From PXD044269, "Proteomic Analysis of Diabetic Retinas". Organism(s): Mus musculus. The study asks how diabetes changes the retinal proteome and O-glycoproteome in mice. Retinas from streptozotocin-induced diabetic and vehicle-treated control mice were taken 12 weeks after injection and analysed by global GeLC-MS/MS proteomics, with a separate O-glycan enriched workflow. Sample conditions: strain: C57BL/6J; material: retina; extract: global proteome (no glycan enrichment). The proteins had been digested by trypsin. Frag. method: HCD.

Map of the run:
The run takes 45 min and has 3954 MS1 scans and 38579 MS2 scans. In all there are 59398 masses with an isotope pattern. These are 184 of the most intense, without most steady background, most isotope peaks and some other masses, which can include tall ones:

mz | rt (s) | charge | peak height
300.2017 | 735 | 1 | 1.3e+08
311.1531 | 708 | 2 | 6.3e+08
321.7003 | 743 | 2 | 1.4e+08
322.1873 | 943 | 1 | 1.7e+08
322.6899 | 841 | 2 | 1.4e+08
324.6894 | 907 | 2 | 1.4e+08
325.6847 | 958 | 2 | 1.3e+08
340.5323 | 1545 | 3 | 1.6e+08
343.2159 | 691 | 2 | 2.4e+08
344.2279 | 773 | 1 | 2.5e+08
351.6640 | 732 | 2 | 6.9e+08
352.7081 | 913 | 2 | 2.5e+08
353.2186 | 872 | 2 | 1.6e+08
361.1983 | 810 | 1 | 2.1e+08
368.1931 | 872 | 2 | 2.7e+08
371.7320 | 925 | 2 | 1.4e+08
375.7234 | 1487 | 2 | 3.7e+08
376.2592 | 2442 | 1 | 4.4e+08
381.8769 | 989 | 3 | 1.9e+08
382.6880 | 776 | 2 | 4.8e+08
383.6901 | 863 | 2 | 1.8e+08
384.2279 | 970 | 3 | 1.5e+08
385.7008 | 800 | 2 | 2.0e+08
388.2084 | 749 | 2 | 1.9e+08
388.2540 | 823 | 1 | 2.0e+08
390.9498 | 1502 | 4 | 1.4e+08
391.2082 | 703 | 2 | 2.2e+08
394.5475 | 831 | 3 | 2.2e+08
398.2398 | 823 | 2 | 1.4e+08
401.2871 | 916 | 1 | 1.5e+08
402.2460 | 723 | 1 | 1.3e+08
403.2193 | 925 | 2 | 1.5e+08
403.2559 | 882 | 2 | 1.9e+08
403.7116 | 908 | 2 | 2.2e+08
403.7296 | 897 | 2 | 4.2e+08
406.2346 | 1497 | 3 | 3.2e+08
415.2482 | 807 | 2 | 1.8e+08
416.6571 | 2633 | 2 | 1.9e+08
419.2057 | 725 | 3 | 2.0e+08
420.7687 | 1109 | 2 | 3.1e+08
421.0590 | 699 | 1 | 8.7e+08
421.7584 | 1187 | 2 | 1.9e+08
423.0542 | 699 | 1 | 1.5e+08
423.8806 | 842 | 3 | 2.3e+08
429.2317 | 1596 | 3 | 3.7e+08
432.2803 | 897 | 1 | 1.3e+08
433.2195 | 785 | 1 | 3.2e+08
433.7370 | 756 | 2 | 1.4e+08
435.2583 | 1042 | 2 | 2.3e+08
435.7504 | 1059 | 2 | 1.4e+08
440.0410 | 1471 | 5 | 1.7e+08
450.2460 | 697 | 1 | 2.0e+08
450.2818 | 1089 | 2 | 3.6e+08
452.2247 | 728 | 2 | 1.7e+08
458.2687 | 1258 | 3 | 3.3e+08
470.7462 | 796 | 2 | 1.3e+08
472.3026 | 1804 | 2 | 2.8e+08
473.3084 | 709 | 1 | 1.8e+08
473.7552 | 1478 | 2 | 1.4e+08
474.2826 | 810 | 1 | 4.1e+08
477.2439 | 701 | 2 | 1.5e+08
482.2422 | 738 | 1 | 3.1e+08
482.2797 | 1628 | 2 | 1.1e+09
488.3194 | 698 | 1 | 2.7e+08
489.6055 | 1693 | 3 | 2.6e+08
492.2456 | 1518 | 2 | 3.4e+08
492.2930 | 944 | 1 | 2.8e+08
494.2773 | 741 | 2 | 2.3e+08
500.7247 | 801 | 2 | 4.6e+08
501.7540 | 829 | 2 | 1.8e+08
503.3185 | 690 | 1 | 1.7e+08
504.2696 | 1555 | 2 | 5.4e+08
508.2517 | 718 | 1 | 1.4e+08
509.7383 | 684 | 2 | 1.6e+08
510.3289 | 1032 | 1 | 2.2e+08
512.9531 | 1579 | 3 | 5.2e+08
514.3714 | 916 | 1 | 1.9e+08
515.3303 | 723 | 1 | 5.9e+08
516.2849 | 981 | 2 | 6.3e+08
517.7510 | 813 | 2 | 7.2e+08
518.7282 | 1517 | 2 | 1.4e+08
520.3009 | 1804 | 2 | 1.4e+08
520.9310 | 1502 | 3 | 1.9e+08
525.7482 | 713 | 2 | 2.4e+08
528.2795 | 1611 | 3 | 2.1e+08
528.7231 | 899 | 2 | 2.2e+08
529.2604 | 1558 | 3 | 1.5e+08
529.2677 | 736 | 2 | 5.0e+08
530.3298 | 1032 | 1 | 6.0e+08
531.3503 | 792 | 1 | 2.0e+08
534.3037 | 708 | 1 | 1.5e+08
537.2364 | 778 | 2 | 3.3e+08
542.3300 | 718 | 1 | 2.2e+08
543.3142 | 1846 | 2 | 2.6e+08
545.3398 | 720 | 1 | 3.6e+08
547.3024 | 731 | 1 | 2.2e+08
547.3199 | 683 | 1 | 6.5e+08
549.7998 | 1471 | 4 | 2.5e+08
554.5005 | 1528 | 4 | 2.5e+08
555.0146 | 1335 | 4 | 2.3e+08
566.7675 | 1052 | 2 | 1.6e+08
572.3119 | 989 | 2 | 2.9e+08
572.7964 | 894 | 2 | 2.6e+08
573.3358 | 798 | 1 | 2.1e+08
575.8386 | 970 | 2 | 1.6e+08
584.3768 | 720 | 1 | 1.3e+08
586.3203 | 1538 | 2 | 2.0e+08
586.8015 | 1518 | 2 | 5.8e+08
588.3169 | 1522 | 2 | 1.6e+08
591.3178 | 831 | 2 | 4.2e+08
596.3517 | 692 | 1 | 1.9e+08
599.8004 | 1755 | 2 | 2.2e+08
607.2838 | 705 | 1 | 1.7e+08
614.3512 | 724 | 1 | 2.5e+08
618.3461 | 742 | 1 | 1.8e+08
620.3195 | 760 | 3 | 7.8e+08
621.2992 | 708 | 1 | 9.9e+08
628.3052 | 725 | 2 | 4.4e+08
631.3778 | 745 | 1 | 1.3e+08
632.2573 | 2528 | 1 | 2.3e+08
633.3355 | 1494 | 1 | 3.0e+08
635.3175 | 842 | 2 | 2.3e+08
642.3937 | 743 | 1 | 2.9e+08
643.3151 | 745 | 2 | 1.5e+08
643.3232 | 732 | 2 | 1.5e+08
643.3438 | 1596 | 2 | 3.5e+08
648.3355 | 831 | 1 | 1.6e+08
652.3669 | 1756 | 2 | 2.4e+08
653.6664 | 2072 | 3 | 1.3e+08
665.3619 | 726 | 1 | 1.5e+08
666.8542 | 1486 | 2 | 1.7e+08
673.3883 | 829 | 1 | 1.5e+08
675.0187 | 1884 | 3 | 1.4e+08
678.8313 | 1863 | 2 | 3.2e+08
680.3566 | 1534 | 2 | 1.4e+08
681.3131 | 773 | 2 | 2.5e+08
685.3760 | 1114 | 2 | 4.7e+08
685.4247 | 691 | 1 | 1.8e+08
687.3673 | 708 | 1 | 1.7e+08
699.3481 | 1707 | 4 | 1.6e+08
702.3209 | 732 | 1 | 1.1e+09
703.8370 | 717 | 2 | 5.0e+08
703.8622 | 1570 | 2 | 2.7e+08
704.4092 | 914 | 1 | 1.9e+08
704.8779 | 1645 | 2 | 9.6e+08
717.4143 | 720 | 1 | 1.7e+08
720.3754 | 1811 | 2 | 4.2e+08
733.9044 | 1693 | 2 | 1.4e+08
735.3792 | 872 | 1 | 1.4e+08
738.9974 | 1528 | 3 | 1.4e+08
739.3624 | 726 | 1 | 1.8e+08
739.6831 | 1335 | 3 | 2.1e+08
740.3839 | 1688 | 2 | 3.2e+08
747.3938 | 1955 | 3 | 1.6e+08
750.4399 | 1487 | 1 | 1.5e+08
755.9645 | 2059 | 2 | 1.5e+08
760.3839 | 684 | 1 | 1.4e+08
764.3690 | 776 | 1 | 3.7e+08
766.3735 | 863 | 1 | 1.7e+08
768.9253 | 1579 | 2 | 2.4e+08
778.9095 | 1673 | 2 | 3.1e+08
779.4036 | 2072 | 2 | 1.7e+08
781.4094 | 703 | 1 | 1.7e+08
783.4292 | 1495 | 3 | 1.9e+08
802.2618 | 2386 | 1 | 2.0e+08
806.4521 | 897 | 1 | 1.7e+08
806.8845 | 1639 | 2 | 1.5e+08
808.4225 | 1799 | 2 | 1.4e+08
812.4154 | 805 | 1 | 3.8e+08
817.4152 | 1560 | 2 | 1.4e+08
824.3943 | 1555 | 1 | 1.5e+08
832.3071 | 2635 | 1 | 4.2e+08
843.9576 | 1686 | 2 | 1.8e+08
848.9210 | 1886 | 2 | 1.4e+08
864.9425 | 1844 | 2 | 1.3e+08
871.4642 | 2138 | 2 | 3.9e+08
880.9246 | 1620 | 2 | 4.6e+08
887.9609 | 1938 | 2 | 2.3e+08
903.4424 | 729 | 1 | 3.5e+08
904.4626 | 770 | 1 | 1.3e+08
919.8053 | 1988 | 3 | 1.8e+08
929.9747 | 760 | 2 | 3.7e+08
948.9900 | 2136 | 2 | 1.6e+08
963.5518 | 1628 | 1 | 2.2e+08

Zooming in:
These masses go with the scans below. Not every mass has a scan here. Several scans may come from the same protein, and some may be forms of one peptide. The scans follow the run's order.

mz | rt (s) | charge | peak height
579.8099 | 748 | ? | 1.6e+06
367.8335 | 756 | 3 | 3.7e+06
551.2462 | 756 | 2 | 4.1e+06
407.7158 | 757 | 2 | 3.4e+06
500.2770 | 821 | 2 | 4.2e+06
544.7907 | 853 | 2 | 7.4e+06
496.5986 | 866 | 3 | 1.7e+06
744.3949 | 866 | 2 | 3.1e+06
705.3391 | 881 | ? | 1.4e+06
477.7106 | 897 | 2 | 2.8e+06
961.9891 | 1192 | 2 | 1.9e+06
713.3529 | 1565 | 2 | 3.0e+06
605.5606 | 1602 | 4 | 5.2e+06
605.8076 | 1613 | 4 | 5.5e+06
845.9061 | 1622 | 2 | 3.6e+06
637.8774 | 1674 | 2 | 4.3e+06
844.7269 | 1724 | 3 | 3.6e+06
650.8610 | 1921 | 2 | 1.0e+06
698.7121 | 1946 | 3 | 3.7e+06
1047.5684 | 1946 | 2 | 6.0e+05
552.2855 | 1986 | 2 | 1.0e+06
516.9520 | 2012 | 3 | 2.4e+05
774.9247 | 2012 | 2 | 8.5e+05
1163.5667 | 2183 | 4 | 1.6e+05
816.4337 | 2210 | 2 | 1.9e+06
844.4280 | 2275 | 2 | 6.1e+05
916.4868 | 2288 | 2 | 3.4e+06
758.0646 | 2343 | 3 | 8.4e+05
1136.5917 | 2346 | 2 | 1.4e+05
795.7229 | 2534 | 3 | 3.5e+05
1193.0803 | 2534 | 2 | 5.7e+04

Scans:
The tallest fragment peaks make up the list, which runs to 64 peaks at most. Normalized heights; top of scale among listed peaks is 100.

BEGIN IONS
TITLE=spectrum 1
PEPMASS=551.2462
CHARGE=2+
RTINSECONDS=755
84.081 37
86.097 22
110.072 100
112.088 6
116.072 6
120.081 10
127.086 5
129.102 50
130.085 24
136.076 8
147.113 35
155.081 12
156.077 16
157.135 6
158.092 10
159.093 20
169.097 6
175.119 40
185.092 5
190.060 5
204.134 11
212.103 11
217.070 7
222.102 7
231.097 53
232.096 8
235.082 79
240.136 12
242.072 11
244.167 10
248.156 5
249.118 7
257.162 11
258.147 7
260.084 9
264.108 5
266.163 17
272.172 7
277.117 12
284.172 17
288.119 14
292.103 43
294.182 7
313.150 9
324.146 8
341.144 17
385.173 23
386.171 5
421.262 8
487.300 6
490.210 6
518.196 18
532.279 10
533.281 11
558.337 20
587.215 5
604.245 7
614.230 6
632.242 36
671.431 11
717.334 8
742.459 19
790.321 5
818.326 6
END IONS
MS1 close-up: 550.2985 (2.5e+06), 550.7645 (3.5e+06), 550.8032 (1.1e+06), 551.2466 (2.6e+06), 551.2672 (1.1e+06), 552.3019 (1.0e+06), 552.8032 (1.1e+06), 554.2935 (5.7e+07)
What each peak is: 84.081 (K-NH3 immonium) | 110.072 (H immonium) | 129.102 (y1-H2O) | 130.085 (y1-NH3) | 147.113 (y1) | 159.093 (W immonium) | 217.070 (b2-H2O) | 235.082 (b2) | 264.108 (a3) | 266.163 (y2-H2O) | 284.172 (y2) | 292.103 (b3) | 341.144 (int(PEN)) | 518.196 (b5) | 604.245 (a6) | 614.230 (b6-H2O) | 632.242 (b6) | 790.321 (a7) | 818.326 (b7)
Best match: HN[Ammonia-loss]GPENWHK
ID confidence: 75%
Source protein: Carbonic anhydrase 2 (Ca2, P00920), if the peptide is right

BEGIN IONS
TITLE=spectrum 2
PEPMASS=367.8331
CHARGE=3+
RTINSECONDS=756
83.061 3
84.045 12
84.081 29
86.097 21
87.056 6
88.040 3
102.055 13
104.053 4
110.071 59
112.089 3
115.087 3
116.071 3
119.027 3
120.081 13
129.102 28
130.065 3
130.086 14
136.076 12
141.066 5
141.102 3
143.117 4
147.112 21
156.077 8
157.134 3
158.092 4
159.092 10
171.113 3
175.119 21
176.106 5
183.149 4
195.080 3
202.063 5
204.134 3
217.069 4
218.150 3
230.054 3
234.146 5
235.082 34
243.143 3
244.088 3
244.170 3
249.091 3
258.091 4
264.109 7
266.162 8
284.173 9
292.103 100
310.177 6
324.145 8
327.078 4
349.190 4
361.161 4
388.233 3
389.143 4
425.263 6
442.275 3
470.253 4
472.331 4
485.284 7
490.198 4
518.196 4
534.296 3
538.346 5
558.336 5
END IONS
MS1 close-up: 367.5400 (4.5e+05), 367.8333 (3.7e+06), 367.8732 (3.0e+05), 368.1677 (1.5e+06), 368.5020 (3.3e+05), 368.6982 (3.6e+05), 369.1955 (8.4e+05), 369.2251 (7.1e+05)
What each peak is: 84.045 (E-H2O immonium) | 84.081 (K-NH3 immonium) | 87.056 (N immonium) | 102.055 (E immonium) | 110.071 (H immonium) | 129.102 (y1-H2O) | 130.086 (y1-NH3) | 147.112 (y1) | 159.092 (W immonium) | 195.080 (b4++) | 217.069 (b2-H2O) | 235.082 (b2) | 264.109 (a3) | 266.162 (y2-H2O) | 284.173 (y2) | 292.103 (b3) | 324.145 (int(WH)) | 470.253 (y3) | 518.196 (b5)
Best match: HN[Ammonia-loss]GPENWHK
ID confidence: 75%
Source protein: Carbonic anhydrase 2 (Ca2, P00920), if the peptide is right

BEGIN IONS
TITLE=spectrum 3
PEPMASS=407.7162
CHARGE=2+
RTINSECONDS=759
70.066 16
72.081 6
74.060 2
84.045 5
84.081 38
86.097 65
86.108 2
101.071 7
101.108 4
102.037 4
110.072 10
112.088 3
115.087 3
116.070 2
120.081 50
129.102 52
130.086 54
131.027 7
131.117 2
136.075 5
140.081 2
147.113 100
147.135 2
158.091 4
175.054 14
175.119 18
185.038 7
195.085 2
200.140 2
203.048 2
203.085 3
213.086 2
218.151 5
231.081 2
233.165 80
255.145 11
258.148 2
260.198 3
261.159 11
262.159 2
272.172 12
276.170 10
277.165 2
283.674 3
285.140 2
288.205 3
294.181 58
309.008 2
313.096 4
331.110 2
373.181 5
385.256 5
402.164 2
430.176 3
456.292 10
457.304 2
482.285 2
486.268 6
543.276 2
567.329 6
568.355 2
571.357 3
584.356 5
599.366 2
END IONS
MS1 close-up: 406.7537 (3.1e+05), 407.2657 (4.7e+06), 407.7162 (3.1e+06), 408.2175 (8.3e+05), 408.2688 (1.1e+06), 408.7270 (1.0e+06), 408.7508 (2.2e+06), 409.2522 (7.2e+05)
What each peak is: 70.066 (P immonium) | 84.045 (Q-NH3 immonium) | 86.097 (L/I immonium) | 101.071 (Q immonium) | 112.088 (R-NH3 immonium) | 158.091 (y1-NH3) | 175.119 (y1) | 203.085 (a2) | 231.081 (b2) | 255.145 (y2-NH3) | 272.172 (y2) | 385.256 (y3) | 430.176 (b4) | 456.292 (y4) | 567.329 (y5-NH3) | 584.356 (y5)
Best match: M[Oxidation]T[Dehydrated]QALPR
ID confidence: 75%
Source protein: Synapsin-1 (Syn1, O88935), if the peptide is right

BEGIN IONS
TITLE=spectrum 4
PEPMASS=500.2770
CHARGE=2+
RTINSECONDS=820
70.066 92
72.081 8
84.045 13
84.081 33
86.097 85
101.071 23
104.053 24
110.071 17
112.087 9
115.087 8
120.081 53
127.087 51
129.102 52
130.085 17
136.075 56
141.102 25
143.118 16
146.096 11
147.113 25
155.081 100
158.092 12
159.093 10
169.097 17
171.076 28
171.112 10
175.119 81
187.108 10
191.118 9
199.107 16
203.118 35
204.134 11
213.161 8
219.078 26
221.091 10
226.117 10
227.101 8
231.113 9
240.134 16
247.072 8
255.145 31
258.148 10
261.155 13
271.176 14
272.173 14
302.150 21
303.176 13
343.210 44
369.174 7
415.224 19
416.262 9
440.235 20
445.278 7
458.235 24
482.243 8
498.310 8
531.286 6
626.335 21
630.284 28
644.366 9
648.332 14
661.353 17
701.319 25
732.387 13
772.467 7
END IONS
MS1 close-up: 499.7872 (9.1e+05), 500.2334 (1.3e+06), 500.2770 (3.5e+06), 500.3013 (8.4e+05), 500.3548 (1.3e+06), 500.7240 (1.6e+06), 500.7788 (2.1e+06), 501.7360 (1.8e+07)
What each peak is: 70.066 (P immonium) | 84.045 (Q-NH3 immonium) | 84.081 (K-NH3 immonium) | 86.097 (L/I immonium) | 101.071 (Q immonium) | 129.102 (y1-H2O) | 130.085 (y1-NH3) | 143.118 (a2) | 147.113 (y1) | 171.112 (b2) | 226.117 (int(GPA)) | 258.148 (y2-NH3) | 415.224 (y8++) | 445.278 (y4) | 661.353 (y6) | 732.387 (y7)
Best match: IGPASQ[Deamidated]GLQK
ID confidence: 75%
Other candidates: IGPASQGLQ[Deamidated]K (prob. 5%)
Positional isomers that this scan does not fully resolve.
Source protein: Carbonic anhydrase 2 (Ca2, P00920), if the peptide is right

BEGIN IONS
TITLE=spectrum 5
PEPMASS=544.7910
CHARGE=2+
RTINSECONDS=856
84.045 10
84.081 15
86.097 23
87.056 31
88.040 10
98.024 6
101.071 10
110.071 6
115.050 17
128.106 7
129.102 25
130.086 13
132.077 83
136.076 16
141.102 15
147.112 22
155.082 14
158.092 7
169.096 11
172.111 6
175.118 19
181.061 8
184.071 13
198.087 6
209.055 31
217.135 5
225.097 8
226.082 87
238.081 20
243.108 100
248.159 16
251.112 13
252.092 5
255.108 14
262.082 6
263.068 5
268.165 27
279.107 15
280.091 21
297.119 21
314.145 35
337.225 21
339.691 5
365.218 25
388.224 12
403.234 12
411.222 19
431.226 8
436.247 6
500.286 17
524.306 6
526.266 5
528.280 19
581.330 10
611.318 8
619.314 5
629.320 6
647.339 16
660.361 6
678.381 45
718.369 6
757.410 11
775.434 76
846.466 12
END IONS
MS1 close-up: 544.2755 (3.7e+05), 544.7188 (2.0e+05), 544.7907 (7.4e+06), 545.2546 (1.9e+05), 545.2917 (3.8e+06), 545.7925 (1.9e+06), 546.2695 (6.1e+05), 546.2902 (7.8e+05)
What each peak is: 84.045 (Q-NH3 immonium) | 84.081 (K-NH3 immonium) | 86.097 (L/I immonium) | 87.056 (a1) | 101.071 (Q immonium) | 129.102 (y1-H2O) | 130.086 (y1-NH3) | 136.076 (Y immonium) | 141.102 (int(AP-CO)) | 147.112 (y1) | 155.082 (int(PG)) | 169.096 (int(AP)) | 225.097 (b2-H2O) | 226.082 (b2-NH3) | 243.108 (b2) | 248.159 (y2) | 268.165 (int(PGL)) | 297.119 (b3-NH3) | 314.145 (b3) | 339.691 (y6++) | 365.218 (int(PPGL)) | 388.224 (y7++) | 411.222 (y3) | 431.226 (int(PGLY)) | 524.306 (y4) | 528.280 (int(PPGLY)) | 581.330 (y5) | 678.381 (y6) | 775.434 (y7) | 846.466 (y8)
Best match: NQAPPGLYTK
ID confidence: 99%
Source protein: Argininosuccinate synthase (Ass1, P16460)

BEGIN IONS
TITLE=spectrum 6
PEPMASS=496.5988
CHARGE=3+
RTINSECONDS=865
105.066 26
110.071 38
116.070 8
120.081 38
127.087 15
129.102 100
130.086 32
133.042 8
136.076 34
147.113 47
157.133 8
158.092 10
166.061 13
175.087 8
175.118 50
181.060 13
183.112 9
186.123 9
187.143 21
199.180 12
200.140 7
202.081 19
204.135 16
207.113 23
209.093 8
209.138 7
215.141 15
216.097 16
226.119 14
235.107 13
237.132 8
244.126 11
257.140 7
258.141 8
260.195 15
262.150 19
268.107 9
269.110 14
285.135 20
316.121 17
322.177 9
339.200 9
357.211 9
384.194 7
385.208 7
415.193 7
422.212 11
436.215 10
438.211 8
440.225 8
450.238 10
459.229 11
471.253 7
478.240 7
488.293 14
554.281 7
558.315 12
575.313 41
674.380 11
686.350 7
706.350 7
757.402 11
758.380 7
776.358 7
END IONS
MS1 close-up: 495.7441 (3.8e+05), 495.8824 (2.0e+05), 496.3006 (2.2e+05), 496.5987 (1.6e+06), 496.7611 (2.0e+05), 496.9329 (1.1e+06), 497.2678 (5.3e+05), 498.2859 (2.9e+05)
What each peak is: 129.102 (y1-H2O) | 130.086 (y1-NH3) | 147.113 (y1) | 216.097 (b2) | 260.195 (y2) | 357.211 (y3-NH3) | 415.193 (int(VSNN)) | 471.253 (y4-NH3) | 575.313 (y5) | 674.380 (y6) | 686.350 (b6)
Best match: SQDKLNQVSNNIK
ID confidence: 99%
Source protein: Very-long-chain 3-oxoacyl-CoA reductase (Hsd17b12, O70503)

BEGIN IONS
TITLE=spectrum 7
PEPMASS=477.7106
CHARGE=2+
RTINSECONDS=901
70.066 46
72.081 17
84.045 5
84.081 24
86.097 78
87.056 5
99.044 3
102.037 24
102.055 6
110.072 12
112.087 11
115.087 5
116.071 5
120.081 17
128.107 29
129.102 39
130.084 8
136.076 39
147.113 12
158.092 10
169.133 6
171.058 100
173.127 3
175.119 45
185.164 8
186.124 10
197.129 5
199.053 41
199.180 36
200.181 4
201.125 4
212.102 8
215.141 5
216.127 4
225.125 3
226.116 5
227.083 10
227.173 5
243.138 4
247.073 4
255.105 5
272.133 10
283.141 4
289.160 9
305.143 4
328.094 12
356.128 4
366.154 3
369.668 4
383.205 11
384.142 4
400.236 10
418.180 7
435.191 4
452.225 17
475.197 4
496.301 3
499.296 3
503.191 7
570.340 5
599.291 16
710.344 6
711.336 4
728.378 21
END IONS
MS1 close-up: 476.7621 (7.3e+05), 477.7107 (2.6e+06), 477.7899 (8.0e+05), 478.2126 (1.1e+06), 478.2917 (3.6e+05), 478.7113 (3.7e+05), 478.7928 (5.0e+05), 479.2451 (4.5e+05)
What each peak is: 70.066 (P immonium) | 87.056 (N immonium) | 112.087 (R-NH3 immonium) | 120.081 (F immonium) | 136.076 (Y immonium) | 158.092 (y1-NH3) | 175.119 (y1) | 227.083 (b2-H2O) | 272.133 (y2-NH3) | 289.160 (y2) | 356.128 (b3) | 435.191 (y3-NH3) | 452.225 (y3) | 475.197 (a4) | 503.191 (b4) | 599.291 (y4)
Best match: M[Oxidation]PE[Dehydrated]FYNR
ID confidence: 75%
Source protein: Argininosuccinate synthase (Ass1, P16460), if the peptide is right

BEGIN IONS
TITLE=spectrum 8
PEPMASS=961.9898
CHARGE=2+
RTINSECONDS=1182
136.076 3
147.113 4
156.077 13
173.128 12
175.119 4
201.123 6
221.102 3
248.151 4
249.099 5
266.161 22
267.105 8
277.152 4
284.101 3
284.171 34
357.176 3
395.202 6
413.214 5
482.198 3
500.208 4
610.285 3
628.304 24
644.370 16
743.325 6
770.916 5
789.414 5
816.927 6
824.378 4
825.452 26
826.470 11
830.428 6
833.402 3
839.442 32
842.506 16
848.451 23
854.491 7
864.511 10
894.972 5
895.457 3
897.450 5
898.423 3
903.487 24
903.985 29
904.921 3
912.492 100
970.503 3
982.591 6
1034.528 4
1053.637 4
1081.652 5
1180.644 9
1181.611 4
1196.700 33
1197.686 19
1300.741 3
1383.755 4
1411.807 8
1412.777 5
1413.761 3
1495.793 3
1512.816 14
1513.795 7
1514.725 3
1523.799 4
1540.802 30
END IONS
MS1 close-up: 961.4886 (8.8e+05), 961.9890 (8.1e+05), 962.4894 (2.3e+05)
What each peak is: nothing assigned
Best match: unidentified

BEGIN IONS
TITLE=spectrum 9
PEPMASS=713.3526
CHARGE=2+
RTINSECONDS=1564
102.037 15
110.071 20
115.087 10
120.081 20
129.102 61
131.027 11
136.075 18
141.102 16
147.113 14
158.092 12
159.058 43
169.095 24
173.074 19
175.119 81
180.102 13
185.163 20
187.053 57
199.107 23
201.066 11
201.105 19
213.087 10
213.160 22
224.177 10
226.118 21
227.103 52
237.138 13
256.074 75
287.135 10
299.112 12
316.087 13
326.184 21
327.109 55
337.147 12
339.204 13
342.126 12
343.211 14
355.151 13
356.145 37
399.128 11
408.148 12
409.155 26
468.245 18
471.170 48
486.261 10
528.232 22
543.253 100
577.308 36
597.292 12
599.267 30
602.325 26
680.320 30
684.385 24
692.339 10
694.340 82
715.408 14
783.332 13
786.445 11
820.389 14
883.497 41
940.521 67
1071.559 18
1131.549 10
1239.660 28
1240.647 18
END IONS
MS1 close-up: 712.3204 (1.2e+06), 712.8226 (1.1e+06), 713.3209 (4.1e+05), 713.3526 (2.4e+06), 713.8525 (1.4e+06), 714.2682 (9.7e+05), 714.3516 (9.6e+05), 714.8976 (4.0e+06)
What each peak is: nothing assigned
Best match: unassigned

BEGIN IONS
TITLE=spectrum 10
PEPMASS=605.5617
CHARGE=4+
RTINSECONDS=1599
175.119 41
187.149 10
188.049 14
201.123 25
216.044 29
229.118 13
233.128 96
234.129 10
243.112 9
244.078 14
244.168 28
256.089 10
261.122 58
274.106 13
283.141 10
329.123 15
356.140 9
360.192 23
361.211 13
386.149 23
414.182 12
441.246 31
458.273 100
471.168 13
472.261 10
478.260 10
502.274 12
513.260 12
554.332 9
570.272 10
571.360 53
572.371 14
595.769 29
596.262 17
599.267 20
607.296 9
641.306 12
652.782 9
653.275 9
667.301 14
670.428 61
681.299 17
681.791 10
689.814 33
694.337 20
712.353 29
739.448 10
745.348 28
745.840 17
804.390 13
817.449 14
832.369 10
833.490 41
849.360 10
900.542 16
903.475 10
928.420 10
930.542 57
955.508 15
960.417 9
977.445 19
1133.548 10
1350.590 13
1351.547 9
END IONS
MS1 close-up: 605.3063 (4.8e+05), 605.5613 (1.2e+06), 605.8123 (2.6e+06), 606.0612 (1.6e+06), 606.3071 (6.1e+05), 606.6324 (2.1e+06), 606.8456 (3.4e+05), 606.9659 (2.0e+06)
What each peak is: nothing assigned
Best match: no confident match

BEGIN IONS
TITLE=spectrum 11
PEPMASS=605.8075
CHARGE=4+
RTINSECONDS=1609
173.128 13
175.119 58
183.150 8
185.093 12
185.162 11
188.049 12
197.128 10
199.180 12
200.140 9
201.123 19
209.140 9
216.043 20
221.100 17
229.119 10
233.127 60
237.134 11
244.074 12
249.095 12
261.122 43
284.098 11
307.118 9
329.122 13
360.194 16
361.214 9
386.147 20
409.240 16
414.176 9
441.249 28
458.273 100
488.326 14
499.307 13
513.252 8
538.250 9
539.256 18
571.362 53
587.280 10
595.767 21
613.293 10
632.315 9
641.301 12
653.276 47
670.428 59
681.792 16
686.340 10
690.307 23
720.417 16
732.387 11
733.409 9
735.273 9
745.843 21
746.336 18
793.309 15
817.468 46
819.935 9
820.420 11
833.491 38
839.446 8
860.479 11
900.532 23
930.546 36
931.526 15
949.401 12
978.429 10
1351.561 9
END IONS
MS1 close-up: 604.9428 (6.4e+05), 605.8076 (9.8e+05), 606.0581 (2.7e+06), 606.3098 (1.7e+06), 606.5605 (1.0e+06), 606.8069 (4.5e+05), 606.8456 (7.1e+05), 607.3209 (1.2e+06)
What each peak is: 175.119 (y1) | 185.093 (int(PS)) | 233.127 (int(PY-CO)) | 244.074 (b2-H2O) | 261.122 (int(PY)) | 360.194 (int(PYV)) | 361.214 (y3) | 414.176 (b4-H2O) | 441.249 (y4-NH3) | 458.273 (y4) | 513.252 (b5-H2O) | 538.250 (b10-H2O++) | 571.362 (y5) | 595.767 (b11-H2O++) | 641.301 (b7-H2O) | 653.276 (b12++) | 670.428 (y6) | 681.792 (b13++) | 745.843 (b14++) | 833.491 (y7) | 930.546 (y8)
Best match: M[Oxidation]NLGVGAYRDDN[Ammonia-loss]GKPYVLPSVR
ID confidence: 35%
Source protein: Aspartate aminotransferase, mitochondrial (Got2, P05202), if the peptide is right

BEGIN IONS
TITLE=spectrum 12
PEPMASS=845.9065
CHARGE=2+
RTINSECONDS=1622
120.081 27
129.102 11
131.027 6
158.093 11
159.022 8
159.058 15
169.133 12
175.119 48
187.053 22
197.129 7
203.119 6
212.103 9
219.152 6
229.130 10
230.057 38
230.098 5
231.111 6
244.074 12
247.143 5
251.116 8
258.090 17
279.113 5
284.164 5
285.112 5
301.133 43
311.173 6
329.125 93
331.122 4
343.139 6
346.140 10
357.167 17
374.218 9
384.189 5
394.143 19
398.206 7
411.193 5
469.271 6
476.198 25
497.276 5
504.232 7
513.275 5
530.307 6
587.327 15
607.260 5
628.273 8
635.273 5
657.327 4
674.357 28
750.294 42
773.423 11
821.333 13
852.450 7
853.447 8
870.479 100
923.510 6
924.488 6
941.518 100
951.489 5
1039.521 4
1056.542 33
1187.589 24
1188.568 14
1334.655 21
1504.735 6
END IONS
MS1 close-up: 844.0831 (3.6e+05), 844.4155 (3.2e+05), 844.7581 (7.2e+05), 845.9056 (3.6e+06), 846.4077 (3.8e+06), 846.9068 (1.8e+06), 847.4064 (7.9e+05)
What each peak is: nothing assigned
Best match: not identified

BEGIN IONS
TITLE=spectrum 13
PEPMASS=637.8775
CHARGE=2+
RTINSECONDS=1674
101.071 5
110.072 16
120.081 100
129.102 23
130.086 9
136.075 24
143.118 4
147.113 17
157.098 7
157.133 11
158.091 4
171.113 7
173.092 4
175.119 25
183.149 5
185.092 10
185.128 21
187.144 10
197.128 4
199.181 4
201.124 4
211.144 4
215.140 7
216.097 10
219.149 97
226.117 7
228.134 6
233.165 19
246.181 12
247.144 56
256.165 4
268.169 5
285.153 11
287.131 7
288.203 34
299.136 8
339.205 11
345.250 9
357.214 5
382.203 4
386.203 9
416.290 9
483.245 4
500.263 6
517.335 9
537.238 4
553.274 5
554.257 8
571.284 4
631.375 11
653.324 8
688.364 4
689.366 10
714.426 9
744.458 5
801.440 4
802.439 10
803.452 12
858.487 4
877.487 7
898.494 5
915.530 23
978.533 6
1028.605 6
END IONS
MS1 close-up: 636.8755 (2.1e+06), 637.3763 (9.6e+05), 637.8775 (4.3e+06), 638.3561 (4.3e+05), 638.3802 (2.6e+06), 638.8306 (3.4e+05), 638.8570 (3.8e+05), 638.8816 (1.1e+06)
What each peak is: 120.081 (F immonium) | 129.102 (y1-H2O) | 130.086 (y1-NH3) | 143.118 (int(IG-CO)) | 147.113 (y1) | 171.113 (int(IG)) | 173.092 (int(TA)) | 216.097 (int(NT)) | 219.149 (a2) | 228.134 (int(NL)) | 246.181 (y2) | 247.144 (b2) | 285.153 (int(IGN)) | 345.250 (y3) | 386.203 (int(NTAV)) | 416.290 (y4) | 517.335 (y5) | 631.375 (y6) | 744.458 (y7) | 898.494 (y9-NH3) | 915.530 (y9) | 1028.605 (y10)
Best match: VFIGNLNTAVVK
ID confidence: 99%
Source protein: RNA-binding protein Raly (Raly, Q64012)

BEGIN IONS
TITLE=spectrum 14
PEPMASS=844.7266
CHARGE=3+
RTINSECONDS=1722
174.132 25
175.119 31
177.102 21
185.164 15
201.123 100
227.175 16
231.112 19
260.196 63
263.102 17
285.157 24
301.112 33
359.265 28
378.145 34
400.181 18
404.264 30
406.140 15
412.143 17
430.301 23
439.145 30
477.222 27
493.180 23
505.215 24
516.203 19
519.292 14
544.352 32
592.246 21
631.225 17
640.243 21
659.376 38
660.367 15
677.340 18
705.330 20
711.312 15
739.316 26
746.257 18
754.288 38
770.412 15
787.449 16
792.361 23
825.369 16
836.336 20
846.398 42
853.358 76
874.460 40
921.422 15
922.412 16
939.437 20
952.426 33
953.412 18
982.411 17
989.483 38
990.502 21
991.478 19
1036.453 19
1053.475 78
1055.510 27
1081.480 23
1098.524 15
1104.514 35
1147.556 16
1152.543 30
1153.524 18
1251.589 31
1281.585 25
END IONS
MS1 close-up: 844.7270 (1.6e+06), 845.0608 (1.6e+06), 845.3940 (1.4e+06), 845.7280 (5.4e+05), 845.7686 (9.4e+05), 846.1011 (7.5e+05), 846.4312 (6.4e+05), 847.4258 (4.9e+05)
What each peak is: 201.123 (b2) | 260.196 (y2) | 263.102 (int(FD)) | 285.157 (int(NAV)) | 301.112 (int(DNA)) | 359.265 (y3) | 400.181 (int(DNAV)) | 430.301 (y4) | 544.352 (y5) | 659.376 (y6) | 677.340 (a7) | 705.330 (b7) | 770.412 (y7-NH3) | 792.361 (b8) | 874.460 (y8) | 921.422 (b9-H2O) | 922.412 (b9-NH3) | 939.437 (b9) | 989.483 (y9) | 1036.453 (b10-NH3) | 1053.475 (b10) | 1104.514 (y10) | 1152.543 (b11) | 1251.589 (y11) | 1281.585 (b12)
Best match: SIVN[Ammonia-loss]NGHSFNVEFDDSQDNAVLK
ID confidence: 35%
Other candidates: SIVNN[Ammonia-loss]GHSFNVEFDDSQDNAVLK (prob. 35%)
Positional isomers that this scan does not fully resolve.
Source protein: Carbonic anhydrase 2 (Ca2, P00920), if the peptide is right

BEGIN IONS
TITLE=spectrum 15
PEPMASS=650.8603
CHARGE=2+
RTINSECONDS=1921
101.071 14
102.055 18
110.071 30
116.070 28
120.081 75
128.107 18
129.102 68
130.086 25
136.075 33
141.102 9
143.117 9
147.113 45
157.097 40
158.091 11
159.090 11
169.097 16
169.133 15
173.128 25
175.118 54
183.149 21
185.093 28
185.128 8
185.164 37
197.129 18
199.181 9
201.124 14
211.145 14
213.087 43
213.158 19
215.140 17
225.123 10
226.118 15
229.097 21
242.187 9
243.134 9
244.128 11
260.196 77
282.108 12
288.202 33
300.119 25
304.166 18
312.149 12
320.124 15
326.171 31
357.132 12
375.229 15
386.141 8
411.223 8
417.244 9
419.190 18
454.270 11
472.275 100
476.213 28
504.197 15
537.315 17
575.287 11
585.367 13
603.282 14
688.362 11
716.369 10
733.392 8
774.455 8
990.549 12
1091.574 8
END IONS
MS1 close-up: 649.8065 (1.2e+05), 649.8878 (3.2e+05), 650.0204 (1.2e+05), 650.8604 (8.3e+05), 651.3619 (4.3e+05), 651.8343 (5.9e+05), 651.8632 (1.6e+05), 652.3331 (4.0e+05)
What each peak is: 120.081 (F immonium) | 129.102 (y1-H2O) | 130.086 (y1-NH3) | 147.113 (y1) | 157.097 (a2) | 185.093 (b2) | 242.187 (y2-H2O) | 260.196 (y2) | 282.108 (b3-H2O) | 300.119 (b3) | 304.166 (int(GFV)) | 320.124 (int(DGF)) | 326.171 (int(IPD)) | 375.229 (y3) | 454.270 (y4-H2O) | 472.275 (y4) | 575.287 (a6) | 585.367 (y5) | 603.282 (b6) | 716.369 (b7)
Best match: PSDGFVLIPDLK
ID confidence: 99%
Source protein: m7GpppX diphosphatase (Dcps, Q9DAR7)

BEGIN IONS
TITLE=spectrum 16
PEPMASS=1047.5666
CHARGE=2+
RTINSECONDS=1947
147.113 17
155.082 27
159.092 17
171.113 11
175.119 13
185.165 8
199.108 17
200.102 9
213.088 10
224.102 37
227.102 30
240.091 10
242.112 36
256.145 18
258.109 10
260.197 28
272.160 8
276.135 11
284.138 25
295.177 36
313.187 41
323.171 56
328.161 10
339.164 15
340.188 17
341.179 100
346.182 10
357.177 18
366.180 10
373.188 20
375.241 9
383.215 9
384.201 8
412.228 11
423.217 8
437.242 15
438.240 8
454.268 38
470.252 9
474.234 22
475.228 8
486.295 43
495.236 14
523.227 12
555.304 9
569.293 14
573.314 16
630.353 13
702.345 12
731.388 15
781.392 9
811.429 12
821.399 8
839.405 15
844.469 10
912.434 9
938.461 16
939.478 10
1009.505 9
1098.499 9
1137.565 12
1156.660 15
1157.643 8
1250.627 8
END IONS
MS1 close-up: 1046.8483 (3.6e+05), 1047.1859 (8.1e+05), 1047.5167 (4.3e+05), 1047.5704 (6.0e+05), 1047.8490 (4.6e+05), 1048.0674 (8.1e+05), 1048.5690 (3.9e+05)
What each peak is: 147.113 (y1) | 171.113 (a2) | 199.108 (b2) | 224.102 (int(GSP-H2O)) | 242.112 (int(GSP)) | 260.197 (y2) | 272.160 (int(LTG)) | 313.187 (int(AQL)) | 328.161 (b3-H2O) | 339.164 (int(QVE-H2O)) | 340.188 (int(PEL)) | 346.182 (b3) | 357.177 (int(QVE)) | 366.180 (int(VEH)) | 373.188 (int(PFQ)) | 474.234 (b4) | 486.295 (y4) | 555.304 (y5-H2O) | 569.293 (b10++) | 573.314 (b5) | 630.353 (y6) | 702.345 (b6) | 731.388 (y7) | 821.399 (b7-H2O) | 839.405 (b7) | 844.469 (y8) | 938.461 (b8) | 1009.505 (b9) | 1137.565 (b10) | 1156.660 (y11)
Best match: TPFQVEHVAQLLTGSPELK
ID confidence: 99%
Source protein: m7GpppX diphosphatase (Dcps, Q9DAR7)

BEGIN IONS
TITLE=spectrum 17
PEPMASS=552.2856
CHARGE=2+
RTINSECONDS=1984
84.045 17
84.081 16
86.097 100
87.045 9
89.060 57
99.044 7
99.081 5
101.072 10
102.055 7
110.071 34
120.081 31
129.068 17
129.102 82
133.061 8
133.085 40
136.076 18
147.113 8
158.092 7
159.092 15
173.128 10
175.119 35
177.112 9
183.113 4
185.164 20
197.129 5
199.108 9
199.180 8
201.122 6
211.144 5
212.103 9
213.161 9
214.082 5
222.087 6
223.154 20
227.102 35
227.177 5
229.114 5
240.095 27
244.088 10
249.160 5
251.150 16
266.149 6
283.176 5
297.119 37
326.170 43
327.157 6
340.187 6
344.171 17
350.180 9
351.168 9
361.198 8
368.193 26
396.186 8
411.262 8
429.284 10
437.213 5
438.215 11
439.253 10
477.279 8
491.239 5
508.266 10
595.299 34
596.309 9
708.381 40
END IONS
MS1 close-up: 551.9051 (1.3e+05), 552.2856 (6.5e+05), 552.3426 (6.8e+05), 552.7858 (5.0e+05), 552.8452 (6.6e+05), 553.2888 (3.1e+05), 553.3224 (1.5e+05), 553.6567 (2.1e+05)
What each peak is: 84.045 (a1) | 86.097 (L/I immonium) | 101.072 (Q immonium) | 102.055 (E immonium) | 120.081 (F immonium) | 158.092 (y1-NH3) | 159.092 (W immonium) | 175.119 (y1) | 212.103 (a2) | 222.087 (b2-H2O) | 240.095 (b2) | 297.119 (b3) | 344.171 (y2-NH3) | 361.198 (y2) | 368.193 (a4) | 396.186 (b4) | 491.239 (y3-NH3) | 508.266 (y3) | 595.299 (y4) | 708.381 (y5)
Best match: [Glu->pyro-Glu]-EQGVLSFWR
ID confidence: 75%
Source protein: ADP/ATP translocase 2 (Slc25a5, P51881), if the peptide is right

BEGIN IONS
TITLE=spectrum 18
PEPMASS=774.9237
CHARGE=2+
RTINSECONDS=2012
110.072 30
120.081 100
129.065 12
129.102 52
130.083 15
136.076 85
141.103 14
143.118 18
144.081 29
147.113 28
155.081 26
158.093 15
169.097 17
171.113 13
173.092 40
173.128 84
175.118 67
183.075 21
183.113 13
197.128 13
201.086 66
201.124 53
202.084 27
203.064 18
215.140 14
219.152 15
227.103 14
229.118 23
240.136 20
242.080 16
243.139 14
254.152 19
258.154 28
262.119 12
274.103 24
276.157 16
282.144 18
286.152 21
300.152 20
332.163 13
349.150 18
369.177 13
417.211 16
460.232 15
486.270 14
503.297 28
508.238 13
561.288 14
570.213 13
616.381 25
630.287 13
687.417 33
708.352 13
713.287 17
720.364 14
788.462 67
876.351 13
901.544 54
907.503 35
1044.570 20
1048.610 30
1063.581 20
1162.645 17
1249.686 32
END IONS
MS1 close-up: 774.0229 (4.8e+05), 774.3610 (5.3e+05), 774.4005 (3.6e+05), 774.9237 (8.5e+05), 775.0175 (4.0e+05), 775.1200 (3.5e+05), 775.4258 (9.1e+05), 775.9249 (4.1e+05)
What each peak is: 120.081 (F immonium) | 143.118 (int(AV-CO)) | 158.093 (y1-NH3) | 171.113 (int(AV)) | 173.092 (a2) | 173.128 (int(LS-CO)) | 175.118 (y1) | 183.075 (b2-H2O) | 183.113 (int(LS-H2O)) | 197.128 (int(LT-H2O)) | 201.086 (b2) | 201.124 (int(LS)) | 202.084 (int(SN)) | 215.140 (int(LT)) | 262.119 (int(NF)) | 282.144 (b3-H2O) | 286.152 (y2-NH3) | 300.152 (b3) | 349.150 (int(SNF)) | 369.177 (b4-H2O) | 486.270 (y4-NH3) | 503.297 (y4) | 616.381 (y5) | 630.287 (b6-H2O) | 687.417 (y6) | 788.462 (y7) | 901.544 (y8) | 1048.610 (y9) | 1162.645 (y10) | 1249.686 (y11)
Best match: EAVSNFLTALSLQR
ID confidence: 99%
Source protein: PEX5-related protein (Pex5l, Q8C437)

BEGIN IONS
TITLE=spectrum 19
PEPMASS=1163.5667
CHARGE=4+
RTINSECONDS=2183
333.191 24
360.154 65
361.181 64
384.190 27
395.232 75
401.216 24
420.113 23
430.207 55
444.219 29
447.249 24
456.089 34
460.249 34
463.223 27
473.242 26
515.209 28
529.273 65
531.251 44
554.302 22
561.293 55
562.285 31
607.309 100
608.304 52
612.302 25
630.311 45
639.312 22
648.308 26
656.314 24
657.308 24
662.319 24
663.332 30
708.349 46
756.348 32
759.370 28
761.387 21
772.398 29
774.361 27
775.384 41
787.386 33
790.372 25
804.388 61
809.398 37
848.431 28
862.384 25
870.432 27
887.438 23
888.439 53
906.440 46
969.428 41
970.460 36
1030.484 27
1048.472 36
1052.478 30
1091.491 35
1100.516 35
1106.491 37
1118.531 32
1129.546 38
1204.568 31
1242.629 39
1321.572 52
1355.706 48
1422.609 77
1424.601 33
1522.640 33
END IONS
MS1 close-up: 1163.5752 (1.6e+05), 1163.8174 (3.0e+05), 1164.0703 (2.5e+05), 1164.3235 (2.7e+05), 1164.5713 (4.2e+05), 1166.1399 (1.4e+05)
What each peak is: nothing assigned
Best match: not identified

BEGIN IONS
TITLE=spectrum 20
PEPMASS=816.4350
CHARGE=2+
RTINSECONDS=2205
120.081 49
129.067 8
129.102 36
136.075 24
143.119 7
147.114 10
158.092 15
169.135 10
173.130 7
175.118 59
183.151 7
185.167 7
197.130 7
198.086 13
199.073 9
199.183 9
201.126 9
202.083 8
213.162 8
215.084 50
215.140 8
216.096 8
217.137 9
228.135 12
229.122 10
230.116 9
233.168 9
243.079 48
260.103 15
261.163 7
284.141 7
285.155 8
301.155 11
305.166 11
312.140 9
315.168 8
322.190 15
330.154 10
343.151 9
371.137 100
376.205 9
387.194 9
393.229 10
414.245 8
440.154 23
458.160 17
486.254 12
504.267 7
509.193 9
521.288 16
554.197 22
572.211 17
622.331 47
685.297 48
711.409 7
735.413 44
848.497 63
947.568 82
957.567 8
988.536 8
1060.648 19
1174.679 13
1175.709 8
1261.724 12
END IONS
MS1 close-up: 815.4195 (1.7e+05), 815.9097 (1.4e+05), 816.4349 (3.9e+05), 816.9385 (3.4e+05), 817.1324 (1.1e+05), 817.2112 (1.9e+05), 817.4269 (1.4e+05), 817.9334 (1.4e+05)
What each peak is: 120.081 (F immonium) | 158.092 (y1-NH3) | 175.118 (y1) | 197.130 (int(LT-H2O)) | 198.086 (int(QS-H2O)) | 202.083 (int(SN)) | 215.084 (a2) | 215.140 (int(LT)) | 216.096 (int(QS)) | 228.135 (int(VQ)) | 243.079 (b2) | 305.166 (y2-NH3) | 315.168 (int(VQS)) | 322.190 (y2) | 371.137 (b3) | 393.229 (y3) | 440.154 (b4-H2O) | 521.288 (y4) | 554.197 (b5-H2O) | 572.211 (b5) | 622.331 (y5) | 685.297 (b6) | 735.413 (y6) | 848.497 (y7) | 947.568 (y8) | 1060.648 (y9) | 1174.679 (y10) | 1261.724 (y11)
Best match: C[Pyro-carbamidomethyl]VQSNIVLLTQAFR
ID confidence: 75%
Source protein: Glutaminase kidney isoform, mitochondrial (Gls, D3Z7P3), if the peptide is right

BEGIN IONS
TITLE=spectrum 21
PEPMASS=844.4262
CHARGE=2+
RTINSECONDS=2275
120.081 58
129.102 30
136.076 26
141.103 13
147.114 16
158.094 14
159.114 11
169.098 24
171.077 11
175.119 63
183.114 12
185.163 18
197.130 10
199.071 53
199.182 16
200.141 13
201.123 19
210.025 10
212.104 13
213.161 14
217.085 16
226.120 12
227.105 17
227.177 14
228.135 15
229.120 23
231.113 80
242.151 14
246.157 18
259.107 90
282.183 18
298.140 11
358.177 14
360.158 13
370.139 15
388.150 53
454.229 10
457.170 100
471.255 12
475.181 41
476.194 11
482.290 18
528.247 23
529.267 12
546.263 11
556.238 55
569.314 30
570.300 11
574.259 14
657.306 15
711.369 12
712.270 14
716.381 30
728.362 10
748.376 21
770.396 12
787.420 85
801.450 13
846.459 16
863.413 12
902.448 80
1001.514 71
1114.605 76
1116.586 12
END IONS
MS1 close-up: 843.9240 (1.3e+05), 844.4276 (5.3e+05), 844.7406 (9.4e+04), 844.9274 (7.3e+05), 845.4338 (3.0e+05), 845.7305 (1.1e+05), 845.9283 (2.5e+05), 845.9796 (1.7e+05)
What each peak is: 120.081 (F immonium) | 158.094 (y1-NH3) | 175.119 (y1) | 213.161 (int(VL)) | 231.113 (a2) | 246.157 (y2) | 259.107 (b2) | 360.158 (a3) | 370.139 (b3-H2O) | 388.150 (b3) | 457.170 (b4-H2O) | 475.181 (b4) | 482.290 (y4) | 556.238 (b5-H2O) | 569.314 (y5) | 574.259 (b5) | 716.381 (y6) | 748.376 (b14-H2O++) | 770.396 (y7-NH3) | 787.420 (y7) | 902.448 (y8) | 1001.514 (y9) | 1114.605 (y10)
Best match: [Glu->pyro-Glu]-EFESVLVDAFSHVAR
ID confidence: 75%
Source protein: Regulation of nuclear pre-mRNA domain-containing protein 1B (Rprd1b, Q9CSU0), if the peptide is right

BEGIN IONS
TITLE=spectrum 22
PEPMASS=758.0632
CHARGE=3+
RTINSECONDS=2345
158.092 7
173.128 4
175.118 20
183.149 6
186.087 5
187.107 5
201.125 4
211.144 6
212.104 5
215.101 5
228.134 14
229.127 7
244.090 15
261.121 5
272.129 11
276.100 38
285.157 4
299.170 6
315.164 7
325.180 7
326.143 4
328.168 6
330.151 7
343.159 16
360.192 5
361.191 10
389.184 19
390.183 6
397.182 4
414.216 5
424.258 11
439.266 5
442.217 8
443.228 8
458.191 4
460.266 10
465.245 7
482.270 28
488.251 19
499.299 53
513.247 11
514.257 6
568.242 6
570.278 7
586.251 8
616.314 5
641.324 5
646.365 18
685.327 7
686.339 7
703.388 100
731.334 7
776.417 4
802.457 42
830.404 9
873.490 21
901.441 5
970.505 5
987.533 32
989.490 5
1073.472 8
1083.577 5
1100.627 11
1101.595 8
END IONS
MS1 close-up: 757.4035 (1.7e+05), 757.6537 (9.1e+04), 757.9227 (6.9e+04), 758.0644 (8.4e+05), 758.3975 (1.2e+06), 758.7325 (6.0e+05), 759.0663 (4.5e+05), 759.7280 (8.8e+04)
What each peak is: 158.092 (y1-NH3) | 175.118 (y1) | 183.149 (int(PL-CO)) | 186.087 (int(NA)) | 187.107 (int(DV-CO)) | 211.144 (int(PL)) | 212.104 (b3-CH4SO) | 215.101 (int(DV)) | 228.134 (int(VQ)) | 244.090 (int(QD)) | 276.100 (b3) | 285.157 (int(NAV)) | 299.170 (int(LNA)) | 343.159 (int(VQD)) | 360.192 (int(M[Oxidation]LV)) | 361.191 (a4) | 389.184 (b4) | 482.270 (y4-NH3) | 488.251 (b5) | 499.299 (y4) | 616.314 (b6) | 646.365 (y5) | 703.388 (y6) | 731.334 (b7) | 802.457 (y7) | 830.404 (b8) | 873.490 (y8) | 901.441 (b9) | 970.505 (y9-NH3) | 987.533 (y9) | 1100.627 (y10)
Best match: GAM[Oxidation]LVQDVAGDVLNAVGFPLNR
ID confidence: 99%
Source protein: Uncharacterized protein (1810009N02Rik, Q9D927)

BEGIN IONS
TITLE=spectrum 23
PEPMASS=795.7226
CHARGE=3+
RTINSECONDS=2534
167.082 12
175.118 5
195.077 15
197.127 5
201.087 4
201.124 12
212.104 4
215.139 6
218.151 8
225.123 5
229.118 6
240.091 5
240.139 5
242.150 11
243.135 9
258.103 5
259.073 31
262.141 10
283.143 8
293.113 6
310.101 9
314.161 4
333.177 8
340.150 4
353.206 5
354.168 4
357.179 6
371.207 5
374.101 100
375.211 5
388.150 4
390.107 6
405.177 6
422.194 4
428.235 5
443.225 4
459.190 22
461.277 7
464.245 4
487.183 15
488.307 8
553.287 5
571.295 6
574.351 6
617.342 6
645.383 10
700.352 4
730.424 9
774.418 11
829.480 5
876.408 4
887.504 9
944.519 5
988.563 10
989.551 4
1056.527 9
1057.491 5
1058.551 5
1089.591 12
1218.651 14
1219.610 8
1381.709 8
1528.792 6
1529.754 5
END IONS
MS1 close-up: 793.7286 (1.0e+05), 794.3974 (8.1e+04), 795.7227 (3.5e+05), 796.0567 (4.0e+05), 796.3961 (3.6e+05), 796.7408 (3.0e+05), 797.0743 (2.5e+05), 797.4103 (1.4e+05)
What each peak is: 195.077 (b2-CH4SO) | 197.127 (int(TL-H2O)) | 201.087 (int(EA)) | 201.124 (y2-NH3) | 215.139 (int(TL)) | 218.151 (y2) | 225.123 (int(LE-H2O)) | 229.118 (int(DL)) | 242.150 (int(LQ)) | 243.135 (int(LE)) | 259.073 (b2) | 293.113 (int(YE)) | 310.101 (b3-CH4SO) | 333.177 (y3) | 374.101 (b3) | 405.177 (int(QEF)) | 459.190 (a4) | 461.277 (y4) | 487.183 (b4) | 574.351 (y5) | 645.383 (y6) | 887.504 (y8) | 988.563 (y9) | 1218.651 (y11) | 1381.709 (y12) | 1528.792 (y13)
Best match: [Gln->pyro-Glu]-QM[Oxidation]DLLQEFYETTLEALKDAK
ID confidence: 99%
Source protein: COP9 signalosome complex subunit 2 (Cops2, P61202)

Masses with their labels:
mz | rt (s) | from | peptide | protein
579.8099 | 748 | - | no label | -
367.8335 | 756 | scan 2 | HN[Ammonia-loss]GPENWHK (uncertain) | Ca2, if the peptide is right
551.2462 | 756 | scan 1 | HN[Ammonia-loss]GPENWHK (uncertain) | Ca2, if the peptide is right
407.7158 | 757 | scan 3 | M[Oxidation]T[Dehydrated]QALPR (uncertain) | Syn1, if the peptide is right
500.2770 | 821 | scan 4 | IGPASQ[Deamidated]GLQK (uncertain) | Ca2, if the peptide is right
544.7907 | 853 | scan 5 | NQAPPGLYTK | Ass1
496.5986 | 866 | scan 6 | SQDKLNQVSNNIK | Hsd17b12
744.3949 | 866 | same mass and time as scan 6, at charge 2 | SQDKLNQVSNNIK | Hsd17b12
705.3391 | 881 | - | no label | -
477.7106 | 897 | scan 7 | M[Oxidation]PE[Dehydrated]FYNR (uncertain) | Ass1, if the peptide is right
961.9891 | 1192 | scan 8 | no label | -
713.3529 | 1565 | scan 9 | no label | -
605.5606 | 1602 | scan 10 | no label | -
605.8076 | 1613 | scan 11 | M[Oxidation]NLGVGAYRDDN[Ammonia-loss]GKPYVLPSVR (only a guess) | Got2, if the peptide is right
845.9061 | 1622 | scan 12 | no label | -
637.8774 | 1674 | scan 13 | VFIGNLNTAVVK | Raly
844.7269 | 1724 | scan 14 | SIVN[Ammonia-loss]NGHSFNVEFDDSQDNAVLK (only a guess) | Ca2, if the peptide is right
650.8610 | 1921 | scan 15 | PSDGFVLIPDLK | Dcps
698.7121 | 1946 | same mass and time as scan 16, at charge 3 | TPFQVEHVAQLLTGSPELK | Dcps
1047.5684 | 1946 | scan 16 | TPFQVEHVAQLLTGSPELK | Dcps
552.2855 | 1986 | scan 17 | [Glu->pyro-Glu]-EQGVLSFWR (uncertain) | Slc25a5, if the peptide is right
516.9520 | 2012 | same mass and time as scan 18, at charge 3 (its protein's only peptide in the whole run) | EAVSNFLTALSLQR | Pex5l (rests on one peptide)
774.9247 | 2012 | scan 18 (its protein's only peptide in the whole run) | EAVSNFLTALSLQR | Pex5l (rests on one peptide)
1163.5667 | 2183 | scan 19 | no label | -
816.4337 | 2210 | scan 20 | C[Pyro-carbamidomethyl]VQSNIVLLTQAFR (uncertain) | Gls, if the peptide is right
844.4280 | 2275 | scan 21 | [Glu->pyro-Glu]-EFESVLVDAFSHVAR (uncertain) | Rprd1b, if the peptide is right
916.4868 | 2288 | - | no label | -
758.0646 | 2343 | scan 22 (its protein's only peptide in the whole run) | GAM[Oxidation]LVQDVAGDVLNAVGFPLNR | Uncharacterized protein (Q9D927) (rests on one peptide)
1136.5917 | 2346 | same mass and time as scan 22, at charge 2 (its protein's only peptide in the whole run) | GAM[Oxidation]LVQDVAGDVLNAVGFPLNR | Uncharacterized protein (Q9D927) (rests on one peptide)
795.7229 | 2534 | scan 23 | [Gln->pyro-Glu]-QM[Oxidation]DLLQEFYETTLEALKDAK | Cops2
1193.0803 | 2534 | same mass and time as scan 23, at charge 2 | [Gln->pyro-Glu]-QM[Oxidation]DLLQEFYETTLEALKDAK | Cops2

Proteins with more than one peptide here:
- Scans 15 and 16: 2 peptides of m7GpppX diphosphatase (Dcps, Q9DAR7). These scans cover residues 86-104 and 195-206 of its 338 residues.